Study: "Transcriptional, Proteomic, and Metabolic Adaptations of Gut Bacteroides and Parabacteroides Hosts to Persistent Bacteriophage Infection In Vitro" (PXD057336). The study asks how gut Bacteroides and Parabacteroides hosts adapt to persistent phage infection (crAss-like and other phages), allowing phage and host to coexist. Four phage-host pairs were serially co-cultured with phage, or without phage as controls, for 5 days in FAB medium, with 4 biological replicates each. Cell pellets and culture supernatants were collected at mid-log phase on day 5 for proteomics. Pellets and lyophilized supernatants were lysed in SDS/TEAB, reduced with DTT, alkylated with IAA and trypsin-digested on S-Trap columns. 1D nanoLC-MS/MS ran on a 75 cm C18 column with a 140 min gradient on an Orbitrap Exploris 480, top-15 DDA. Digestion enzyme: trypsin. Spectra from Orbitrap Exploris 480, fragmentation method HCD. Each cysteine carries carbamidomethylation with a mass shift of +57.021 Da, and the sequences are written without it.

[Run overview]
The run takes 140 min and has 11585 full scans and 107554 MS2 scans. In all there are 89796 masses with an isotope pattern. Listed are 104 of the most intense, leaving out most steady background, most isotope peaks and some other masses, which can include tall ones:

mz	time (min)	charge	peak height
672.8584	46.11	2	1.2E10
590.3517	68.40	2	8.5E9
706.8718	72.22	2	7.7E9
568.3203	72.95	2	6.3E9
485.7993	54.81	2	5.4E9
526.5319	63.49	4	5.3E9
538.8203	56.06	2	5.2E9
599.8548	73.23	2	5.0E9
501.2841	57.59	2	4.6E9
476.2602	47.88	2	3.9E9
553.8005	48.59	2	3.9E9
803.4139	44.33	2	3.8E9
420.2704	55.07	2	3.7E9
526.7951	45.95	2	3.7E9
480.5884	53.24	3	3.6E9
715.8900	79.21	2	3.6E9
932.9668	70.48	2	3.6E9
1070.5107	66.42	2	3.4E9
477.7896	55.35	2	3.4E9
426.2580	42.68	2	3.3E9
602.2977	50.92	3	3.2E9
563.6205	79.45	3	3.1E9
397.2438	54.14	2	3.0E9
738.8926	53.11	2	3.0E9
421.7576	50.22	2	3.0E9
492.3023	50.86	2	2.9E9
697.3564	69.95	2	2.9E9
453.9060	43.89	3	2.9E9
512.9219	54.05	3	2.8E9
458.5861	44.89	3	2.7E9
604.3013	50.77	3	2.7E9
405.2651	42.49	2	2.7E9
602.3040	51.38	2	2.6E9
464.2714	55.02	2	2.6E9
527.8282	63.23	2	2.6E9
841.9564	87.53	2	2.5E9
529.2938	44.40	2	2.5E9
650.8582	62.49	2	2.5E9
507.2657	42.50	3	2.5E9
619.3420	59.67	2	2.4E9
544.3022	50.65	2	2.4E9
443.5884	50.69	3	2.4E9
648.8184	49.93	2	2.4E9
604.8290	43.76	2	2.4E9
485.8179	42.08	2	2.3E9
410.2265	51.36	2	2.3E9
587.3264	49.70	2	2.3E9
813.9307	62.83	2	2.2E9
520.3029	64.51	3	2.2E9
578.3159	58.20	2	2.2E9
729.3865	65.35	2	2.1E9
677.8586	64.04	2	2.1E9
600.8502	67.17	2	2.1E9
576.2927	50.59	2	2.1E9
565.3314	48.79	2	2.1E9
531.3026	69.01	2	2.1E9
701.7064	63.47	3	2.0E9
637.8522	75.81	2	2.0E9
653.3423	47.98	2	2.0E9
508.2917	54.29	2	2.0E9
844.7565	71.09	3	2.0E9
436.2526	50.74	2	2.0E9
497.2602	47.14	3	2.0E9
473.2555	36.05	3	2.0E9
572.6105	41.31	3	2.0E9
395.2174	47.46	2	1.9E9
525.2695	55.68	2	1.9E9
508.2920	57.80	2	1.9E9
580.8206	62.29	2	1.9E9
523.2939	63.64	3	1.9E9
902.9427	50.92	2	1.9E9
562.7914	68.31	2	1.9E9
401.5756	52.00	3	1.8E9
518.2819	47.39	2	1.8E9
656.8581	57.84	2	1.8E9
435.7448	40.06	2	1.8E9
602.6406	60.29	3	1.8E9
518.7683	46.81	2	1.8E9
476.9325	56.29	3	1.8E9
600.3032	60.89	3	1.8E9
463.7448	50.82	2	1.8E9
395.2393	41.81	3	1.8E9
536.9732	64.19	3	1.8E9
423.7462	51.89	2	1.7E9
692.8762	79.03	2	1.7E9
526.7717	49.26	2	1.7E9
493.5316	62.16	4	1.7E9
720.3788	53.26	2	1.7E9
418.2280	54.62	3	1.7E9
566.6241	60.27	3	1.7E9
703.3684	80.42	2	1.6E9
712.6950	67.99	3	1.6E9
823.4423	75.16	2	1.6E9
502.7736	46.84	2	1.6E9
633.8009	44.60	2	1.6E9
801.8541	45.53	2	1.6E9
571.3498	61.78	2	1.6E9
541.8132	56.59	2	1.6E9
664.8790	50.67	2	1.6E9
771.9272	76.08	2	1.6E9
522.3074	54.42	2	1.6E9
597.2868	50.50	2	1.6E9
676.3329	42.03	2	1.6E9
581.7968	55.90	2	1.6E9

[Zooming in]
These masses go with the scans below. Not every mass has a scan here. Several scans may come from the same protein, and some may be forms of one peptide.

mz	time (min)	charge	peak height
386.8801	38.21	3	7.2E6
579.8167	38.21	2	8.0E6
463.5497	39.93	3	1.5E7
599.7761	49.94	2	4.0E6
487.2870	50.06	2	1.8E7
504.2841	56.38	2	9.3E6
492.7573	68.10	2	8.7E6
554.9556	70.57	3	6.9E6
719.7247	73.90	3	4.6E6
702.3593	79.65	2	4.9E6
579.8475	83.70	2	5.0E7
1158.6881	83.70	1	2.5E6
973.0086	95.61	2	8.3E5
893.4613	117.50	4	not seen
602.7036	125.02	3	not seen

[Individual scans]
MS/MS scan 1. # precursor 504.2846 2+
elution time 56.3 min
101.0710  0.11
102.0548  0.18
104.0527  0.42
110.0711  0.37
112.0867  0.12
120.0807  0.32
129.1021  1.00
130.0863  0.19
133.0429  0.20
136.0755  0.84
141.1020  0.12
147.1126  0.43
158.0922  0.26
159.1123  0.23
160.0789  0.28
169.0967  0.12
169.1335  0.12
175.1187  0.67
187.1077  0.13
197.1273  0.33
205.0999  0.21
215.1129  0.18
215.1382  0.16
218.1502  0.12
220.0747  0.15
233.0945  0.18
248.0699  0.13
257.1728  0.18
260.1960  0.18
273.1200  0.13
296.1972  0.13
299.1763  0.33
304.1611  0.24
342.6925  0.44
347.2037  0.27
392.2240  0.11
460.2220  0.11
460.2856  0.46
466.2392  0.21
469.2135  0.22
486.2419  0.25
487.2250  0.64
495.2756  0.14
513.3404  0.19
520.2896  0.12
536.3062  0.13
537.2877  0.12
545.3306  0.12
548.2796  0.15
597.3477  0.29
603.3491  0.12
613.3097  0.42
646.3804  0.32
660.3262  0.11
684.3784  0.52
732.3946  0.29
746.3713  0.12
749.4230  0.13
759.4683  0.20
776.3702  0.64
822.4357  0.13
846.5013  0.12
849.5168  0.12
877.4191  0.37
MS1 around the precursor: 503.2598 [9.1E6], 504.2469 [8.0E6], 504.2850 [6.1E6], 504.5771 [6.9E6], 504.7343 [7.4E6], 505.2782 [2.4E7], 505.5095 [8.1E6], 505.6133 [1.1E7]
Candidate: (-17.03)-QLVSHLTAR
ID confidence: firm, 99%
Source protein: Lipopolysaccharide export system permease protein LptG (lptG, A0A6N2XLJ0, Bacteroides intestinalis)
Peak annotations: 175.12 -> y1 | 684.38 -> y6 | 460.29 -> y4 | 342.69 -> y6++ | 110.07 -> imm. H | 197.13 -> a2 | 299.18 -> y5++ | 597.35 -> y5 | 347.20 -> y3 | 158.09 -> y1-NH3 | 548.28 -> b5 | 495.28 -> parent-H2O++ | 296.20 -> a3 | 112.09 -> imm. R-NH3 | 520.29 -> a5 | 101.07 -> imm. Q | 392.22 -> y7++

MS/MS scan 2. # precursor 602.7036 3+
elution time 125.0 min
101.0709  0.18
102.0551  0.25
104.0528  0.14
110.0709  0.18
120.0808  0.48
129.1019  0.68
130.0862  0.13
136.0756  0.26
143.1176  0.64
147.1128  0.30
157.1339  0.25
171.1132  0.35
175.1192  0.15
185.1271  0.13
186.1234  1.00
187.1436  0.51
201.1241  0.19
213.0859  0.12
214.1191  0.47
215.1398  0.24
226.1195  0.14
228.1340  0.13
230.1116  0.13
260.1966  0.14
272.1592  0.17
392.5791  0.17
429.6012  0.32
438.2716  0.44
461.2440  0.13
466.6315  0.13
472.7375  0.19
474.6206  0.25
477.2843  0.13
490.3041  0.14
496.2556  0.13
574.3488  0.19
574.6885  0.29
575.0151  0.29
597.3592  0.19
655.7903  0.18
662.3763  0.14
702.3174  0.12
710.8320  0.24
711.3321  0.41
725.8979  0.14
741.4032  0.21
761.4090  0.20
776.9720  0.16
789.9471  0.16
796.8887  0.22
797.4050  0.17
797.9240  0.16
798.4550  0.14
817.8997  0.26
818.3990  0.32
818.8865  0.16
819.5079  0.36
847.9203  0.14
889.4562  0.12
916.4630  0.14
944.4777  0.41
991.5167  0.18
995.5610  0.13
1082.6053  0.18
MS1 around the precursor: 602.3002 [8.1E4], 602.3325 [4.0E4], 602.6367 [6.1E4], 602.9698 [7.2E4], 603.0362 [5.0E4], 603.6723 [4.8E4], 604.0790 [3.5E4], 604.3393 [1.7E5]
Candidate: unassigned

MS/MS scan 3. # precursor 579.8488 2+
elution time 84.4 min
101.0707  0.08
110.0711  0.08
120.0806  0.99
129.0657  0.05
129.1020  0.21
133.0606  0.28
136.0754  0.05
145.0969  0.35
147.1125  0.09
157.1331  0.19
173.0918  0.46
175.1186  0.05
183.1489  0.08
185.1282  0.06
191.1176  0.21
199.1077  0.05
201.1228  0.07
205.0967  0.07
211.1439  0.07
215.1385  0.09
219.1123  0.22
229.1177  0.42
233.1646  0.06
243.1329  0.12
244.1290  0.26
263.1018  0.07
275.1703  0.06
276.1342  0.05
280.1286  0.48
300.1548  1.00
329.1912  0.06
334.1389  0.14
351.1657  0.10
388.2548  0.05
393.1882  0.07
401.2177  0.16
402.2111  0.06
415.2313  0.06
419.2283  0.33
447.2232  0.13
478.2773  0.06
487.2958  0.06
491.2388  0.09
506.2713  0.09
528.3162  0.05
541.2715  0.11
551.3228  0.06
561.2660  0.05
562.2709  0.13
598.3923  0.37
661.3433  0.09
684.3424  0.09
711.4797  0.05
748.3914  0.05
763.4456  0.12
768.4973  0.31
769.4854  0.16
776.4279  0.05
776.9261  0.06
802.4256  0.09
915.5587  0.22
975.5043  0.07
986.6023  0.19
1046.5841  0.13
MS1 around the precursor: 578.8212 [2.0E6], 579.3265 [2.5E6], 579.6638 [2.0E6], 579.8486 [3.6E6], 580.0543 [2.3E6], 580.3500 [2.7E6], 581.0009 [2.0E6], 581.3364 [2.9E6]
Candidate: TAAFGLPLIQK
ID confidence: firm, 99%
Source protein: DEAD-box ATP-dependent RNA helicase RhpA (DWZ95_00665, A0A415NGL8, Bacteroides intestinalis)
Peak annotations: 120.08 -> imm. F | 173.09 -> b2 | 598.39 -> y5 | 145.10 -> a2 | 768.50 -> y7 | 244.13 -> b3 | 915.56 -> y8 | 129.10 -> y1-H2O | 986.60 -> y9 | 147.11 -> y1 | 101.07 -> imm. Q | 275.17 -> y2 | 415.23 -> internal FGLP | 276.13 -> internal AFG | 388.25 -> y3 | 711.48 -> y6
Likely interfering peptide: FGGAEVFIKPASHGTGVVAGGAMR, 4+, precursor 579.80. Ions: 175.12 -> y1 | 205.10 -> b2 | 491.24 -> y5 | 561.27 -> b6 | 661.34 -> y7 | 975.50 -> y11

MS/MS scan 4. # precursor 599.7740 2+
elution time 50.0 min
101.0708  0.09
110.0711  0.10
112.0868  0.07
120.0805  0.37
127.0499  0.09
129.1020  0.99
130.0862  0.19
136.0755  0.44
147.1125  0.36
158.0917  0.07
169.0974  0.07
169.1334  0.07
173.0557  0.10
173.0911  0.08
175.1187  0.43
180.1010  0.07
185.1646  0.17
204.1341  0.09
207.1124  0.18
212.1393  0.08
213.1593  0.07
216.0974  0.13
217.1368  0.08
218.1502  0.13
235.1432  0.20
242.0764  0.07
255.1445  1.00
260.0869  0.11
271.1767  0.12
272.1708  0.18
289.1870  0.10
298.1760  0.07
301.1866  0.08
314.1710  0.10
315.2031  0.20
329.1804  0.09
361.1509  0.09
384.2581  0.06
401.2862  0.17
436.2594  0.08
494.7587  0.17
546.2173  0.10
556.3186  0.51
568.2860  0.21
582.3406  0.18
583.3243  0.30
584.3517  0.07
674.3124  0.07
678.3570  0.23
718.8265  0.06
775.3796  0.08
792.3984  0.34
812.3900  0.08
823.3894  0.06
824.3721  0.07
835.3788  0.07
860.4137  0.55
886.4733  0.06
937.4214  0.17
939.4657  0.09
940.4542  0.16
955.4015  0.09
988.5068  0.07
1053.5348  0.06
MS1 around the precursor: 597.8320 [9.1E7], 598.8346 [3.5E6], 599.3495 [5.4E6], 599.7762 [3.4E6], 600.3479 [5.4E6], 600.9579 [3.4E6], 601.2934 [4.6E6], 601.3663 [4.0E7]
Candidate: GDSFNGNAFAAK
ID confidence: good, 90%
Source protein: UDP-N-acetylmuramoyl-tripeptide--D-alanyl-D-alanine ligase (murF, A0AAQ0LK29, Bacteroides intestinalis)
Peak annotations: 129.10 -> y1-H2O | 120.08 -> imm. F | 147.11 -> y1 | 792.40 -> y8 | 678.36 -> y7 | 130.09 -> y1-NH3 | 218.15 -> y2 | 271.18 -> y3-H2O | 260.09 -> b3 | 289.19 -> y3 | 173.06 -> b2 | 939.47 -> y9 | 775.38 -> y8-NH3 | 436.26 -> y4 | 242.08 -> b3-H2O

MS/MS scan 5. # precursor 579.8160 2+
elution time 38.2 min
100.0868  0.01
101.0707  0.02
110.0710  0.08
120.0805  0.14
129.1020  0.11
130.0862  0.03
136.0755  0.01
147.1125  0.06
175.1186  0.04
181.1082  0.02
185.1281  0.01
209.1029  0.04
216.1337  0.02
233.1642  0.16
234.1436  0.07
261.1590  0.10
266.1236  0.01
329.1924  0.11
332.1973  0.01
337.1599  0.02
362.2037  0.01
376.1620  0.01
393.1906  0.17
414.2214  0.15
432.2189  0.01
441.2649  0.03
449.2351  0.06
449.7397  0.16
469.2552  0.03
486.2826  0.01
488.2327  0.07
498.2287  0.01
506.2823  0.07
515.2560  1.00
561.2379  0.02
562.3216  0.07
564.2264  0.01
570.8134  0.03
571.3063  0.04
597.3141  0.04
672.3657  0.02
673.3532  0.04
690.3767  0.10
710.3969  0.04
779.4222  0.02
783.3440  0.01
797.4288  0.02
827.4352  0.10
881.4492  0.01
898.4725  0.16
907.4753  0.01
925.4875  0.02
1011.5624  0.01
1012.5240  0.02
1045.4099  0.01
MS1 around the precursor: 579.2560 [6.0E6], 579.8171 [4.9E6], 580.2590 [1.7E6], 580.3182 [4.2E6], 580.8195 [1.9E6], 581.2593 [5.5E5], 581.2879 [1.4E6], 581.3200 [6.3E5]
Candidate: FLAHQISQSK
ID confidence: firm, 99%
Source protein: Transmembrane protein (BILFYP9_03316, A0A6N2WKW0, Bacteroides intestinalis)
Peak annotations: 449.74 -> y8++ | 898.47 -> y8 | 233.16 -> a2 | 414.22 -> y7++ | 120.08 -> imm. F | 129.10 -> y1-H2O | 690.38 -> y6 | 827.44 -> y7 | 261.16 -> b2 | 110.07 -> imm. H | 562.32 -> y5 | 506.28 -> y9++ | 234.14 -> y2 | 147.11 -> y1 | 449.24 -> y4 | 597.31 -> b5 | 571.31 -> parent-NH3++ | 209.10 -> internal AH | 710.40 -> b6 | 673.35 -> y6-NH3 | 130.09 -> y1-NH3 | 570.81 -> parent-H2O++ | 469.26 -> b4 | 797.43 -> b7 | 1012.52 -> b9 | 672.37 -> y6-H2O | 925.49 -> b8 | 101.07 -> imm. Q | 216.13 -> y2-H2O | 337.16 -> internal AHQ | 181.11 -> internal AH-CO | 779.42 -> b7-H2O | 332.20 -> b3 | 881.45 -> y8-NH3 | 907.48 -> b8-H2O | 266.12 -> internal HQ | 362.20 -> y3 | 1011.56 -> y9 | 185.13 -> internal LA

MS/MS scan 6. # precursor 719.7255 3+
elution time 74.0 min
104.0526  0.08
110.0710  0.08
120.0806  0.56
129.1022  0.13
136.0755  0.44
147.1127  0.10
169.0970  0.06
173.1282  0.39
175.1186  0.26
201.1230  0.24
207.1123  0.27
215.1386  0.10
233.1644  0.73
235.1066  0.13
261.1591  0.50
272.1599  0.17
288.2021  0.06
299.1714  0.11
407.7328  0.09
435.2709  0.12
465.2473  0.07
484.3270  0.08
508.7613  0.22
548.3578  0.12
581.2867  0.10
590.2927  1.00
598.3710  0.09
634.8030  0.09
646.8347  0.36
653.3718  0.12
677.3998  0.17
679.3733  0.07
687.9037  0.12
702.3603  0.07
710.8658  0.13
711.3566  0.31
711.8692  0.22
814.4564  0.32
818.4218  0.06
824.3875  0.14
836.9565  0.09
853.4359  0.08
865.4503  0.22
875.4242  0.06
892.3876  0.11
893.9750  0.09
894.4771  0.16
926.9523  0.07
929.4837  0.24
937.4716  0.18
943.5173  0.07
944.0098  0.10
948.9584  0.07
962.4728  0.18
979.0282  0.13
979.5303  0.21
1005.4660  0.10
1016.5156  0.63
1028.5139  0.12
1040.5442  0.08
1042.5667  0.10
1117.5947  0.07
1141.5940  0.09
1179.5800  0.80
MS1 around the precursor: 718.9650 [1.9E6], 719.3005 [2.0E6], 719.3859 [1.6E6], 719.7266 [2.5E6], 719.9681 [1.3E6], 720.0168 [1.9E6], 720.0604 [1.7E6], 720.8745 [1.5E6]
Candidate: SLAVDAINQKNEYINPVIR
ID confidence: good, 90%
Source protein: Transmembrane protein (BILFYP9_03316, A0A6N2WKW0, Bacteroides intestinalis)
Peak annotations: 136.08 -> imm. Y | 173.13 -> a2 | 175.12 -> y1 | 201.12 -> b2 | 979.53 -> y17++ M+1 | 272.16 -> b3 | 894.48 -> y15++ M+1 | 979.03 -> y17++ | 893.98 -> y15++ | 598.37 -> y5 | 484.33 -> y4 | 1117.59 -> y9 | 943.52 -> y16++ | 288.20 -> y2
Likely interfering peptide: FLYSDHEIFLR, 2+, precursor 720.37. Ions: 261.16 -> b2 | 435.27 -> y3 | 548.36 -> y4 | 677.40 -> y5 | 814.46 -> y6 | 892.39 -> b7 | 929.48 -> y7 | 1005.47 -> b8 | 1016.52 -> y8 | 1179.58 -> y9

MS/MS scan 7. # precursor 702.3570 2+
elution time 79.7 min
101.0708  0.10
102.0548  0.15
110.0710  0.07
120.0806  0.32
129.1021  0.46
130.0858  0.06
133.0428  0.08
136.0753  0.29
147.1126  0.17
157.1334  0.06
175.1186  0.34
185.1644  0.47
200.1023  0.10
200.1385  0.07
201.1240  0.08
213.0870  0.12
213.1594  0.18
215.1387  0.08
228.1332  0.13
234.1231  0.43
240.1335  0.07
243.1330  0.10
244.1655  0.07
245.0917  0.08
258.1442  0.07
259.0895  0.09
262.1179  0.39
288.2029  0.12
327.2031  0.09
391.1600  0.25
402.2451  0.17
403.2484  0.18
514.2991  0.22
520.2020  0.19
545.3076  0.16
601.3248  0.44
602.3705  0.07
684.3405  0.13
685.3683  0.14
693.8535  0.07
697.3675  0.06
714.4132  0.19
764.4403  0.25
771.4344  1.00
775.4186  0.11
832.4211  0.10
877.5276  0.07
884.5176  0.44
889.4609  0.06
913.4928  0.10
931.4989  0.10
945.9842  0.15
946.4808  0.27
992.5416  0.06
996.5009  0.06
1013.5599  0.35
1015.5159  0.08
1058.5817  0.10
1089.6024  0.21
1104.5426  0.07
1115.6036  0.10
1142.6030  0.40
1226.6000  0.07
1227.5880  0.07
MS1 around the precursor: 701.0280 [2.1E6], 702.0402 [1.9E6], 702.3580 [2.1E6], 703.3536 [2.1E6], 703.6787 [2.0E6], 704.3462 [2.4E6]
Candidate: NFEELGLSPEIR
ID confidence: good, 90%
Source protein: DEAD-box ATP-dependent RNA helicase RhpA (DWZ95_00665, A0A415NGL8, Bacteroides intestinalis)
Peak annotations: 771.43 -> y7 | 884.52 -> y8 | 601.32 -> y5 | 234.12 -> a2 | 1142.60 -> y10 | 262.12 -> b2 | 1013.56 -> y9 | 175.12 -> y1 | 120.08 -> imm. F | 391.16 -> b3 | 514.30 -> y4 | 520.20 -> b4 | 714.41 -> y6 | 102.05 -> imm. E | 288.20 -> y2 | 243.13 -> internal EL | 259.09 -> internal EE | 245.09 -> b2-NH3 | 215.14 -> internal EL-CO | 201.12 -> internal LS | 693.85 -> parent-NH3++ | 240.13 -> internal GLS-H2O | 258.14 -> internal GLS

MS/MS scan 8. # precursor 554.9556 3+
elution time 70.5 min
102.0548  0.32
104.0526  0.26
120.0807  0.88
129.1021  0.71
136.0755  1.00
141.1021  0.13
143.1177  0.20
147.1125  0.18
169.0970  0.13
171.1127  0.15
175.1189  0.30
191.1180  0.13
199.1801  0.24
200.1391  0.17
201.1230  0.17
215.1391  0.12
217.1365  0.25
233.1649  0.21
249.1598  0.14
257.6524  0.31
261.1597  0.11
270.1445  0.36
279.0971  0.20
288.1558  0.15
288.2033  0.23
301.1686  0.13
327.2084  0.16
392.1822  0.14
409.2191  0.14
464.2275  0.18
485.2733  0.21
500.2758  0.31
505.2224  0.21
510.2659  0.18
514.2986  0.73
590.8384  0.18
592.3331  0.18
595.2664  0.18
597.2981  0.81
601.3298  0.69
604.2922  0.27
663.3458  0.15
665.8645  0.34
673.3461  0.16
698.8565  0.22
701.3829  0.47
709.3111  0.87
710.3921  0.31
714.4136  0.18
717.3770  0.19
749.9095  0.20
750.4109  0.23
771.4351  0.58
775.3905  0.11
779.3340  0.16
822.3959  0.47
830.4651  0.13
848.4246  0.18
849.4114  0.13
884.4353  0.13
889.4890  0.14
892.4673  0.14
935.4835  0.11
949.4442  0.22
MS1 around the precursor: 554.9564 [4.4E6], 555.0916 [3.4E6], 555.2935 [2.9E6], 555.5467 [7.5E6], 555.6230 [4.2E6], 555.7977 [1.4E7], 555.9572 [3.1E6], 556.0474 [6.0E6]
Relative to scan 7, the neutral mass is about 259.15 Da heavier. Recurring here: that scan's y1, y2, y4, y5, y6 and y7. Shifted by that mass: scan 7's b4 to 779.33 (b6 here).
Candidate: MKNFEELGLSPEIR
ID confidence: firm, 99%
Source protein: DEAD-box ATP-dependent RNA helicase RhpA (DWZ95_00665, A0A415NGL8, Bacteroides intestinalis)
Peak annotations: 120.08 -> imm. F | 514.30 -> y4 | 601.33 -> y5 | 771.44 -> y7 | 102.05 -> imm. E | 257.65 -> y4++ | 175.12 -> y1 | 104.05 -> imm. M | 288.20 -> y2 | 949.44 -> b8 | 714.41 -> y6 | 779.33 -> b6 | 301.17 -> y5++
Likely interfering peptide: SSLINMMTGR, 2+, precursor 555.27. Ions: 288.16 -> b3 | 464.23 -> y4 | 595.27 -> y5 | 709.31 -> y6 | 822.40 -> y7 | 935.48 -> y8

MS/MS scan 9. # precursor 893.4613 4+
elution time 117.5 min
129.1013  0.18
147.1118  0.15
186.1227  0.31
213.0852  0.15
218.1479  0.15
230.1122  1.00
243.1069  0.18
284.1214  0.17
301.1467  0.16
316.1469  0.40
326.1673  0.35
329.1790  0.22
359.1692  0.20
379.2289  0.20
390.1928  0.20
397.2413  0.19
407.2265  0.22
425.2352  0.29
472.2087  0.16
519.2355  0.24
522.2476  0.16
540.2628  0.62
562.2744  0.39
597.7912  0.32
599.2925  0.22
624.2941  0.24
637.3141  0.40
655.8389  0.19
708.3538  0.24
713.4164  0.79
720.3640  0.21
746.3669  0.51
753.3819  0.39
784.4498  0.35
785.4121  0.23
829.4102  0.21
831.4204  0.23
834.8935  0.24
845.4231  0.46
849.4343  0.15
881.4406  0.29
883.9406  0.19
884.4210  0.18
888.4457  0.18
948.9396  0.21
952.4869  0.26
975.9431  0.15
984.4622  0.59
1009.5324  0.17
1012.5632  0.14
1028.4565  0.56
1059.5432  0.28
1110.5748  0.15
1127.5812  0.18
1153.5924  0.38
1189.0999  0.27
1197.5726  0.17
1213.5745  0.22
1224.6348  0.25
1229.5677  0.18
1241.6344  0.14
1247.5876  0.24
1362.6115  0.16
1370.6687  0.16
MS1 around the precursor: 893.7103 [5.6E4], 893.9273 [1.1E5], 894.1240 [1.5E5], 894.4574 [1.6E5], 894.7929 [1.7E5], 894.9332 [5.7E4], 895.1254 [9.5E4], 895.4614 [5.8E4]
Candidate: no peptide assigned

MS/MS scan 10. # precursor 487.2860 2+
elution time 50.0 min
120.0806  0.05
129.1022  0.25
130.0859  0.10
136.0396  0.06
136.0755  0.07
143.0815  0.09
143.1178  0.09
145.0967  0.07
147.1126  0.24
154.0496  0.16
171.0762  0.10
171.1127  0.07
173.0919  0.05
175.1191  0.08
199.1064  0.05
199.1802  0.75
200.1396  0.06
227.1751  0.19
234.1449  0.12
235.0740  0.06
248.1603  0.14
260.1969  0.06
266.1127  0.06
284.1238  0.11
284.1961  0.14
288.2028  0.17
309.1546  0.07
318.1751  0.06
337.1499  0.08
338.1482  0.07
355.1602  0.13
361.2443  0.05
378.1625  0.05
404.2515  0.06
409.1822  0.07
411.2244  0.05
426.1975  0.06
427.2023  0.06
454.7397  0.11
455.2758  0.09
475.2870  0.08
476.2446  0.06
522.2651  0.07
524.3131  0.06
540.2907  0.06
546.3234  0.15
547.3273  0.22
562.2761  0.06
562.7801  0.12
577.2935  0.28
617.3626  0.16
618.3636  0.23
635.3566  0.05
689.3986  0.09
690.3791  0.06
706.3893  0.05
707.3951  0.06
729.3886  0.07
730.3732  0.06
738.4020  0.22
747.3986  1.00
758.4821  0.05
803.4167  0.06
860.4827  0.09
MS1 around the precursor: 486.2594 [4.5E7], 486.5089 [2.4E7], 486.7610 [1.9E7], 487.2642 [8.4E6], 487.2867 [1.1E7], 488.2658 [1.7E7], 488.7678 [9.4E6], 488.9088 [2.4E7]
Candidate: LIGITGTNGK
ID confidence: good, 95%
Source protein: UDP-N-acetylmuramoyl-tripeptide--D-alanyl-D-alanine ligase (murF, A0AAQ0LK29, Bacteroides intestinalis)
Peak annotations: 747.40 -> y8 | 199.18 -> a2 | 577.29 -> y6 | 129.10 -> y1-H2O | 147.11 -> y1 | 227.18 -> b2 | 284.20 -> b3 | 130.09 -> y1-NH3 | 860.48 -> y9 | 729.39 -> y8-H2O | 690.38 -> y7 | 730.37 -> y8-NH3 | 318.18 -> y3 | 476.24 -> y5
Likely interfering peptide: EAHAIIAIPEDNKHDLR, 4+, precursor 486.26. Ions: 175.12 -> y1 | 288.20 -> y2 | 338.15 -> b3 | 409.18 -> b4 | 522.27 -> b5 | 540.29 -> y4 | 706.39 -> b7

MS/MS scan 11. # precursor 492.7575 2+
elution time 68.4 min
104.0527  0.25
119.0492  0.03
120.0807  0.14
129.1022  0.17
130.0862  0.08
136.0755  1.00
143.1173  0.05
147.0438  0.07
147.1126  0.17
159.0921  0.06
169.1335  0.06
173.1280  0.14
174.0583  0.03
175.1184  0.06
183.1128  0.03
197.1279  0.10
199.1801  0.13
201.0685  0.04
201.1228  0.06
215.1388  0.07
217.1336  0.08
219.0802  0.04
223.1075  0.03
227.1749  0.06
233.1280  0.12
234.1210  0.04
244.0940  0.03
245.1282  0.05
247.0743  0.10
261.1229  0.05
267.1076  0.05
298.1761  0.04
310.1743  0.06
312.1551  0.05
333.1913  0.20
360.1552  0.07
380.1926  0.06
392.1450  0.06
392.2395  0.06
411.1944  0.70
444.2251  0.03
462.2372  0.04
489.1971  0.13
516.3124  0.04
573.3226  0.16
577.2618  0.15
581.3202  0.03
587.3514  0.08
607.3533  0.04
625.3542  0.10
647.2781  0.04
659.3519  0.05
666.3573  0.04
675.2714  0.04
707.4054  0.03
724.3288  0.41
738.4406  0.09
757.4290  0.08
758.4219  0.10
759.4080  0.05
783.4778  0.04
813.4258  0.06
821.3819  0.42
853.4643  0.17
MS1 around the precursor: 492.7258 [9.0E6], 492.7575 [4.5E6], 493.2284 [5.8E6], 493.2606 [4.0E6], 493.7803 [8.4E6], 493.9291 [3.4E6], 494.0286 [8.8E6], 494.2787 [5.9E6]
Candidate: MDITTLYK
ID confidence: firm, 99%
Source protein: UDP-N-acetylmuramoyl-tripeptide--D-alanyl-D-alanine ligase (murF, A0AAQ0LK29, Bacteroides intestinalis)
Peak annotations: 136.08 -> imm. Y | 104.05 -> imm. M | 129.10 -> y1-H2O | 853.46 -> y7 | 147.11 -> y1 | 247.07 -> b2 | 625.35 -> y5 | 738.44 -> y6 | 130.09 -> y1-NH3 | 360.16 -> b3 | 310.17 -> y2 | 219.08 -> a2
Likely interfering peptide: YPFDEWK, 2+, precursor 492.73. Ions: 261.12 -> b2 | 333.19 -> y2 | 462.24 -> y3 | 577.26 -> y4 | 724.33 -> y5 | 821.38 -> y6

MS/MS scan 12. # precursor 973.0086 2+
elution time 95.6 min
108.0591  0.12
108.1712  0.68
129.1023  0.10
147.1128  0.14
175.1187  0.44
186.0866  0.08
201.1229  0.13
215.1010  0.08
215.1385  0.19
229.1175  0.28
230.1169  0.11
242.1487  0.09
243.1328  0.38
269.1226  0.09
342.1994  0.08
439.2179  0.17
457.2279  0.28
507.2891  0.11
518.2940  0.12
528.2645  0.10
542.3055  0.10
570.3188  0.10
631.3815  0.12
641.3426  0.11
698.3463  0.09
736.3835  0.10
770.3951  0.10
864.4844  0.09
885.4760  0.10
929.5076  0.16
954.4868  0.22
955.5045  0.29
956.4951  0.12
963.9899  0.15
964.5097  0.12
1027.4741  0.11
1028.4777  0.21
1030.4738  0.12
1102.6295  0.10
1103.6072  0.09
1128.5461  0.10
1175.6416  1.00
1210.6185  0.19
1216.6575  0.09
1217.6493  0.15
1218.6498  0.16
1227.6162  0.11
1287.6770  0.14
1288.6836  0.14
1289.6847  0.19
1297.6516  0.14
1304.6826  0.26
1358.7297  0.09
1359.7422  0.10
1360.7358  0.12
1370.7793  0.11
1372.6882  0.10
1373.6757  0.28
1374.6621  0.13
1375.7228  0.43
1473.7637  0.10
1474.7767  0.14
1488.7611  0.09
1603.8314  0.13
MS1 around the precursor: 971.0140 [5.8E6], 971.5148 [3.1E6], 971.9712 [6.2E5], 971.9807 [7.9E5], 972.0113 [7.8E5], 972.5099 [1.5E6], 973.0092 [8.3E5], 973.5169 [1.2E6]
Candidate: ELVDIAEPNYGIITNVGK
ID confidence: good, 90%
Source protein: UDP-N-acetylmuramoyl-tripeptide--D-alanyl-D-alanine ligase (murF, A0AAQ0LK29, Bacteroides intestinalis)
Peak annotations: 1175.64 -> y11 | 1375.72 -> y13 | 243.13 -> b2 | 457.23 -> b4 | 1304.68 -> y12 | 1289.68 -> y12-NH3 M+2 | 215.14 -> a2 | 439.22 -> b4-H2O | 1288.68 -> y12-NH3 M+1 | 147.11 -> y1 | 1297.65 -> b12-NH3 | 1287.68 -> y12-NH3 | 1603.83 -> y15 | 964.51 -> parent-NH3++ | 631.38 -> y6 | 518.29 -> y5 | 641.34 -> b6 | 770.40 -> b7 | 129.10 -> y1-H2O | 570.32 -> b5 | 736.38 -> y14-NH3++ | 342.20 -> b3

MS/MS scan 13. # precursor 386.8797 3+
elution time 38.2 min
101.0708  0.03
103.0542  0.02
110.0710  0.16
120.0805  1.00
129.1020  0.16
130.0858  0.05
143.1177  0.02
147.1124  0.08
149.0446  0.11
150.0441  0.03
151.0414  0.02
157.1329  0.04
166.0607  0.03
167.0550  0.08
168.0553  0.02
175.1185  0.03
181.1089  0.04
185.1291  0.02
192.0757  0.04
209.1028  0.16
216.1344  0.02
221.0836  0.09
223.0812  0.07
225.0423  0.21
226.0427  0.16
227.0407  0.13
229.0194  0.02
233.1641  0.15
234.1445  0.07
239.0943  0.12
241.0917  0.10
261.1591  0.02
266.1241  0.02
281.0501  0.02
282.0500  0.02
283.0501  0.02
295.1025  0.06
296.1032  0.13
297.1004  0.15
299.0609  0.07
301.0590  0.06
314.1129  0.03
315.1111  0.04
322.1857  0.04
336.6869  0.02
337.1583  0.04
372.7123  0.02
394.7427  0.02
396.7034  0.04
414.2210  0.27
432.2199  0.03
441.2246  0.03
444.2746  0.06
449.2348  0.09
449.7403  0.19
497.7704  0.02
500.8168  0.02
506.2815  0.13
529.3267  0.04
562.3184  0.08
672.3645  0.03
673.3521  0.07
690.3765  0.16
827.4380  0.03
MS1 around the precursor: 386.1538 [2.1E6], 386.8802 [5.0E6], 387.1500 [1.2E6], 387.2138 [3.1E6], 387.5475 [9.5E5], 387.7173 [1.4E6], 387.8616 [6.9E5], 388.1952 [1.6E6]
Same neutral mass as scan 5, at another charge and at about the same time. The peaks in common include that scan's y2, y4, y5, y6, y7, y7++, y8++ and y9++.
Candidate: FLAHQISQSK
ID confidence: firm, 99%
Source protein: Transmembrane protein (BILFYP9_03316, A0A6N2WKW0, Bacteroides intestinalis)
Peak annotations: 120.08 -> imm. F | 414.22 -> y7++ | 449.74 -> y8++ | 110.07 -> imm. H | 129.10 -> y1-H2O | 690.38 -> y6 | 209.10 -> internal AH | 233.16 -> a2 | 506.28 -> y9++ | 449.23 -> y4 | 562.32 -> y5 | 147.11 -> y1 | 673.35 -> y6-NH3 | 234.14 -> y2 | 130.09 -> y1-NH3 | 322.19 -> internal LAH | 181.11 -> internal AH-CO | 337.16 -> internal AHQ | 157.13 -> internal LA-CO | 441.22 -> y8-NH3++ | 101.07 -> imm. Q | 672.36 -> y6-H2O | 827.44 -> y7 | 497.77 -> y9-NH3++ | 266.12 -> internal HQ | 261.16 -> b2 | 336.69 -> y6-H2O++ | 216.13 -> y2-H2O | 185.13 -> internal LA

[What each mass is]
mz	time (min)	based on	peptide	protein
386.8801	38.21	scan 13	FLAHQISQSK	Transmembrane protein (A0A6N2WKW0)
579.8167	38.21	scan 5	FLAHQISQSK	Transmembrane protein (A0A6N2WKW0)
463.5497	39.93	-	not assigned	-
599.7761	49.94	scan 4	GDSFNGNAFAAK	murF
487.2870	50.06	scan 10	LIGITGTNGK	murF
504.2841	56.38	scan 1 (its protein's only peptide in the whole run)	(-17.03)-QLVSHLTAR	lptG (rests on one peptide)
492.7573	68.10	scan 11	MDITTLYK	murF
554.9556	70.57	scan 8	MKNFEELGLSPEIR	DEAD-box ATP-dependent RNA helicase RhpA (A0A415NGL8)
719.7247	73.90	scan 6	SLAVDAINQKNEYINPVIR	Transmembrane protein (A0A6N2WKW0)
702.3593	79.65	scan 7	NFEELGLSPEIR	DEAD-box ATP-dependent RNA helicase RhpA (A0A415NGL8)
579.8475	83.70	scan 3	TAAFGLPLIQK	DEAD-box ATP-dependent RNA helicase RhpA (A0A415NGL8)
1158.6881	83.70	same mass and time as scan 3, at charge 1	TAAFGLPLIQK	DEAD-box ATP-dependent RNA helicase RhpA (A0A415NGL8)
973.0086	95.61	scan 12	ELVDIAEPNYGIITNVGK	murF
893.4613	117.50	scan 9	not assigned	-
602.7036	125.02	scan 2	not assigned	-

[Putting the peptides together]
- Scans 3, 7 and 8: 3 peptides of DEAD-box ATP-dependent RNA helicase RhpA (DWZ95_00665, A0A415NGL8, Bacteroides intestinalis). These scans cover residues 1-14 and 54-64 of its 659 residues.
- Scans 4, 10, 11 and 12: 4 peptides of UDP-N-acetylmuramoyl-tripeptide--D-alanyl-D-alanine ligase (murF, A0AAQ0LK29, Bacteroides intestinalis). These scans cover residues 1-8, 34-45, 94-103 and 161-178 of its 432 residues.
- Scans 5, 6 and 13: 2 peptides of Transmembrane protein (BILFYP9_03316, A0A6N2WKW0, Bacteroides intestinalis). These scans cover residues 111-120 and 216-234 of its 372 residues.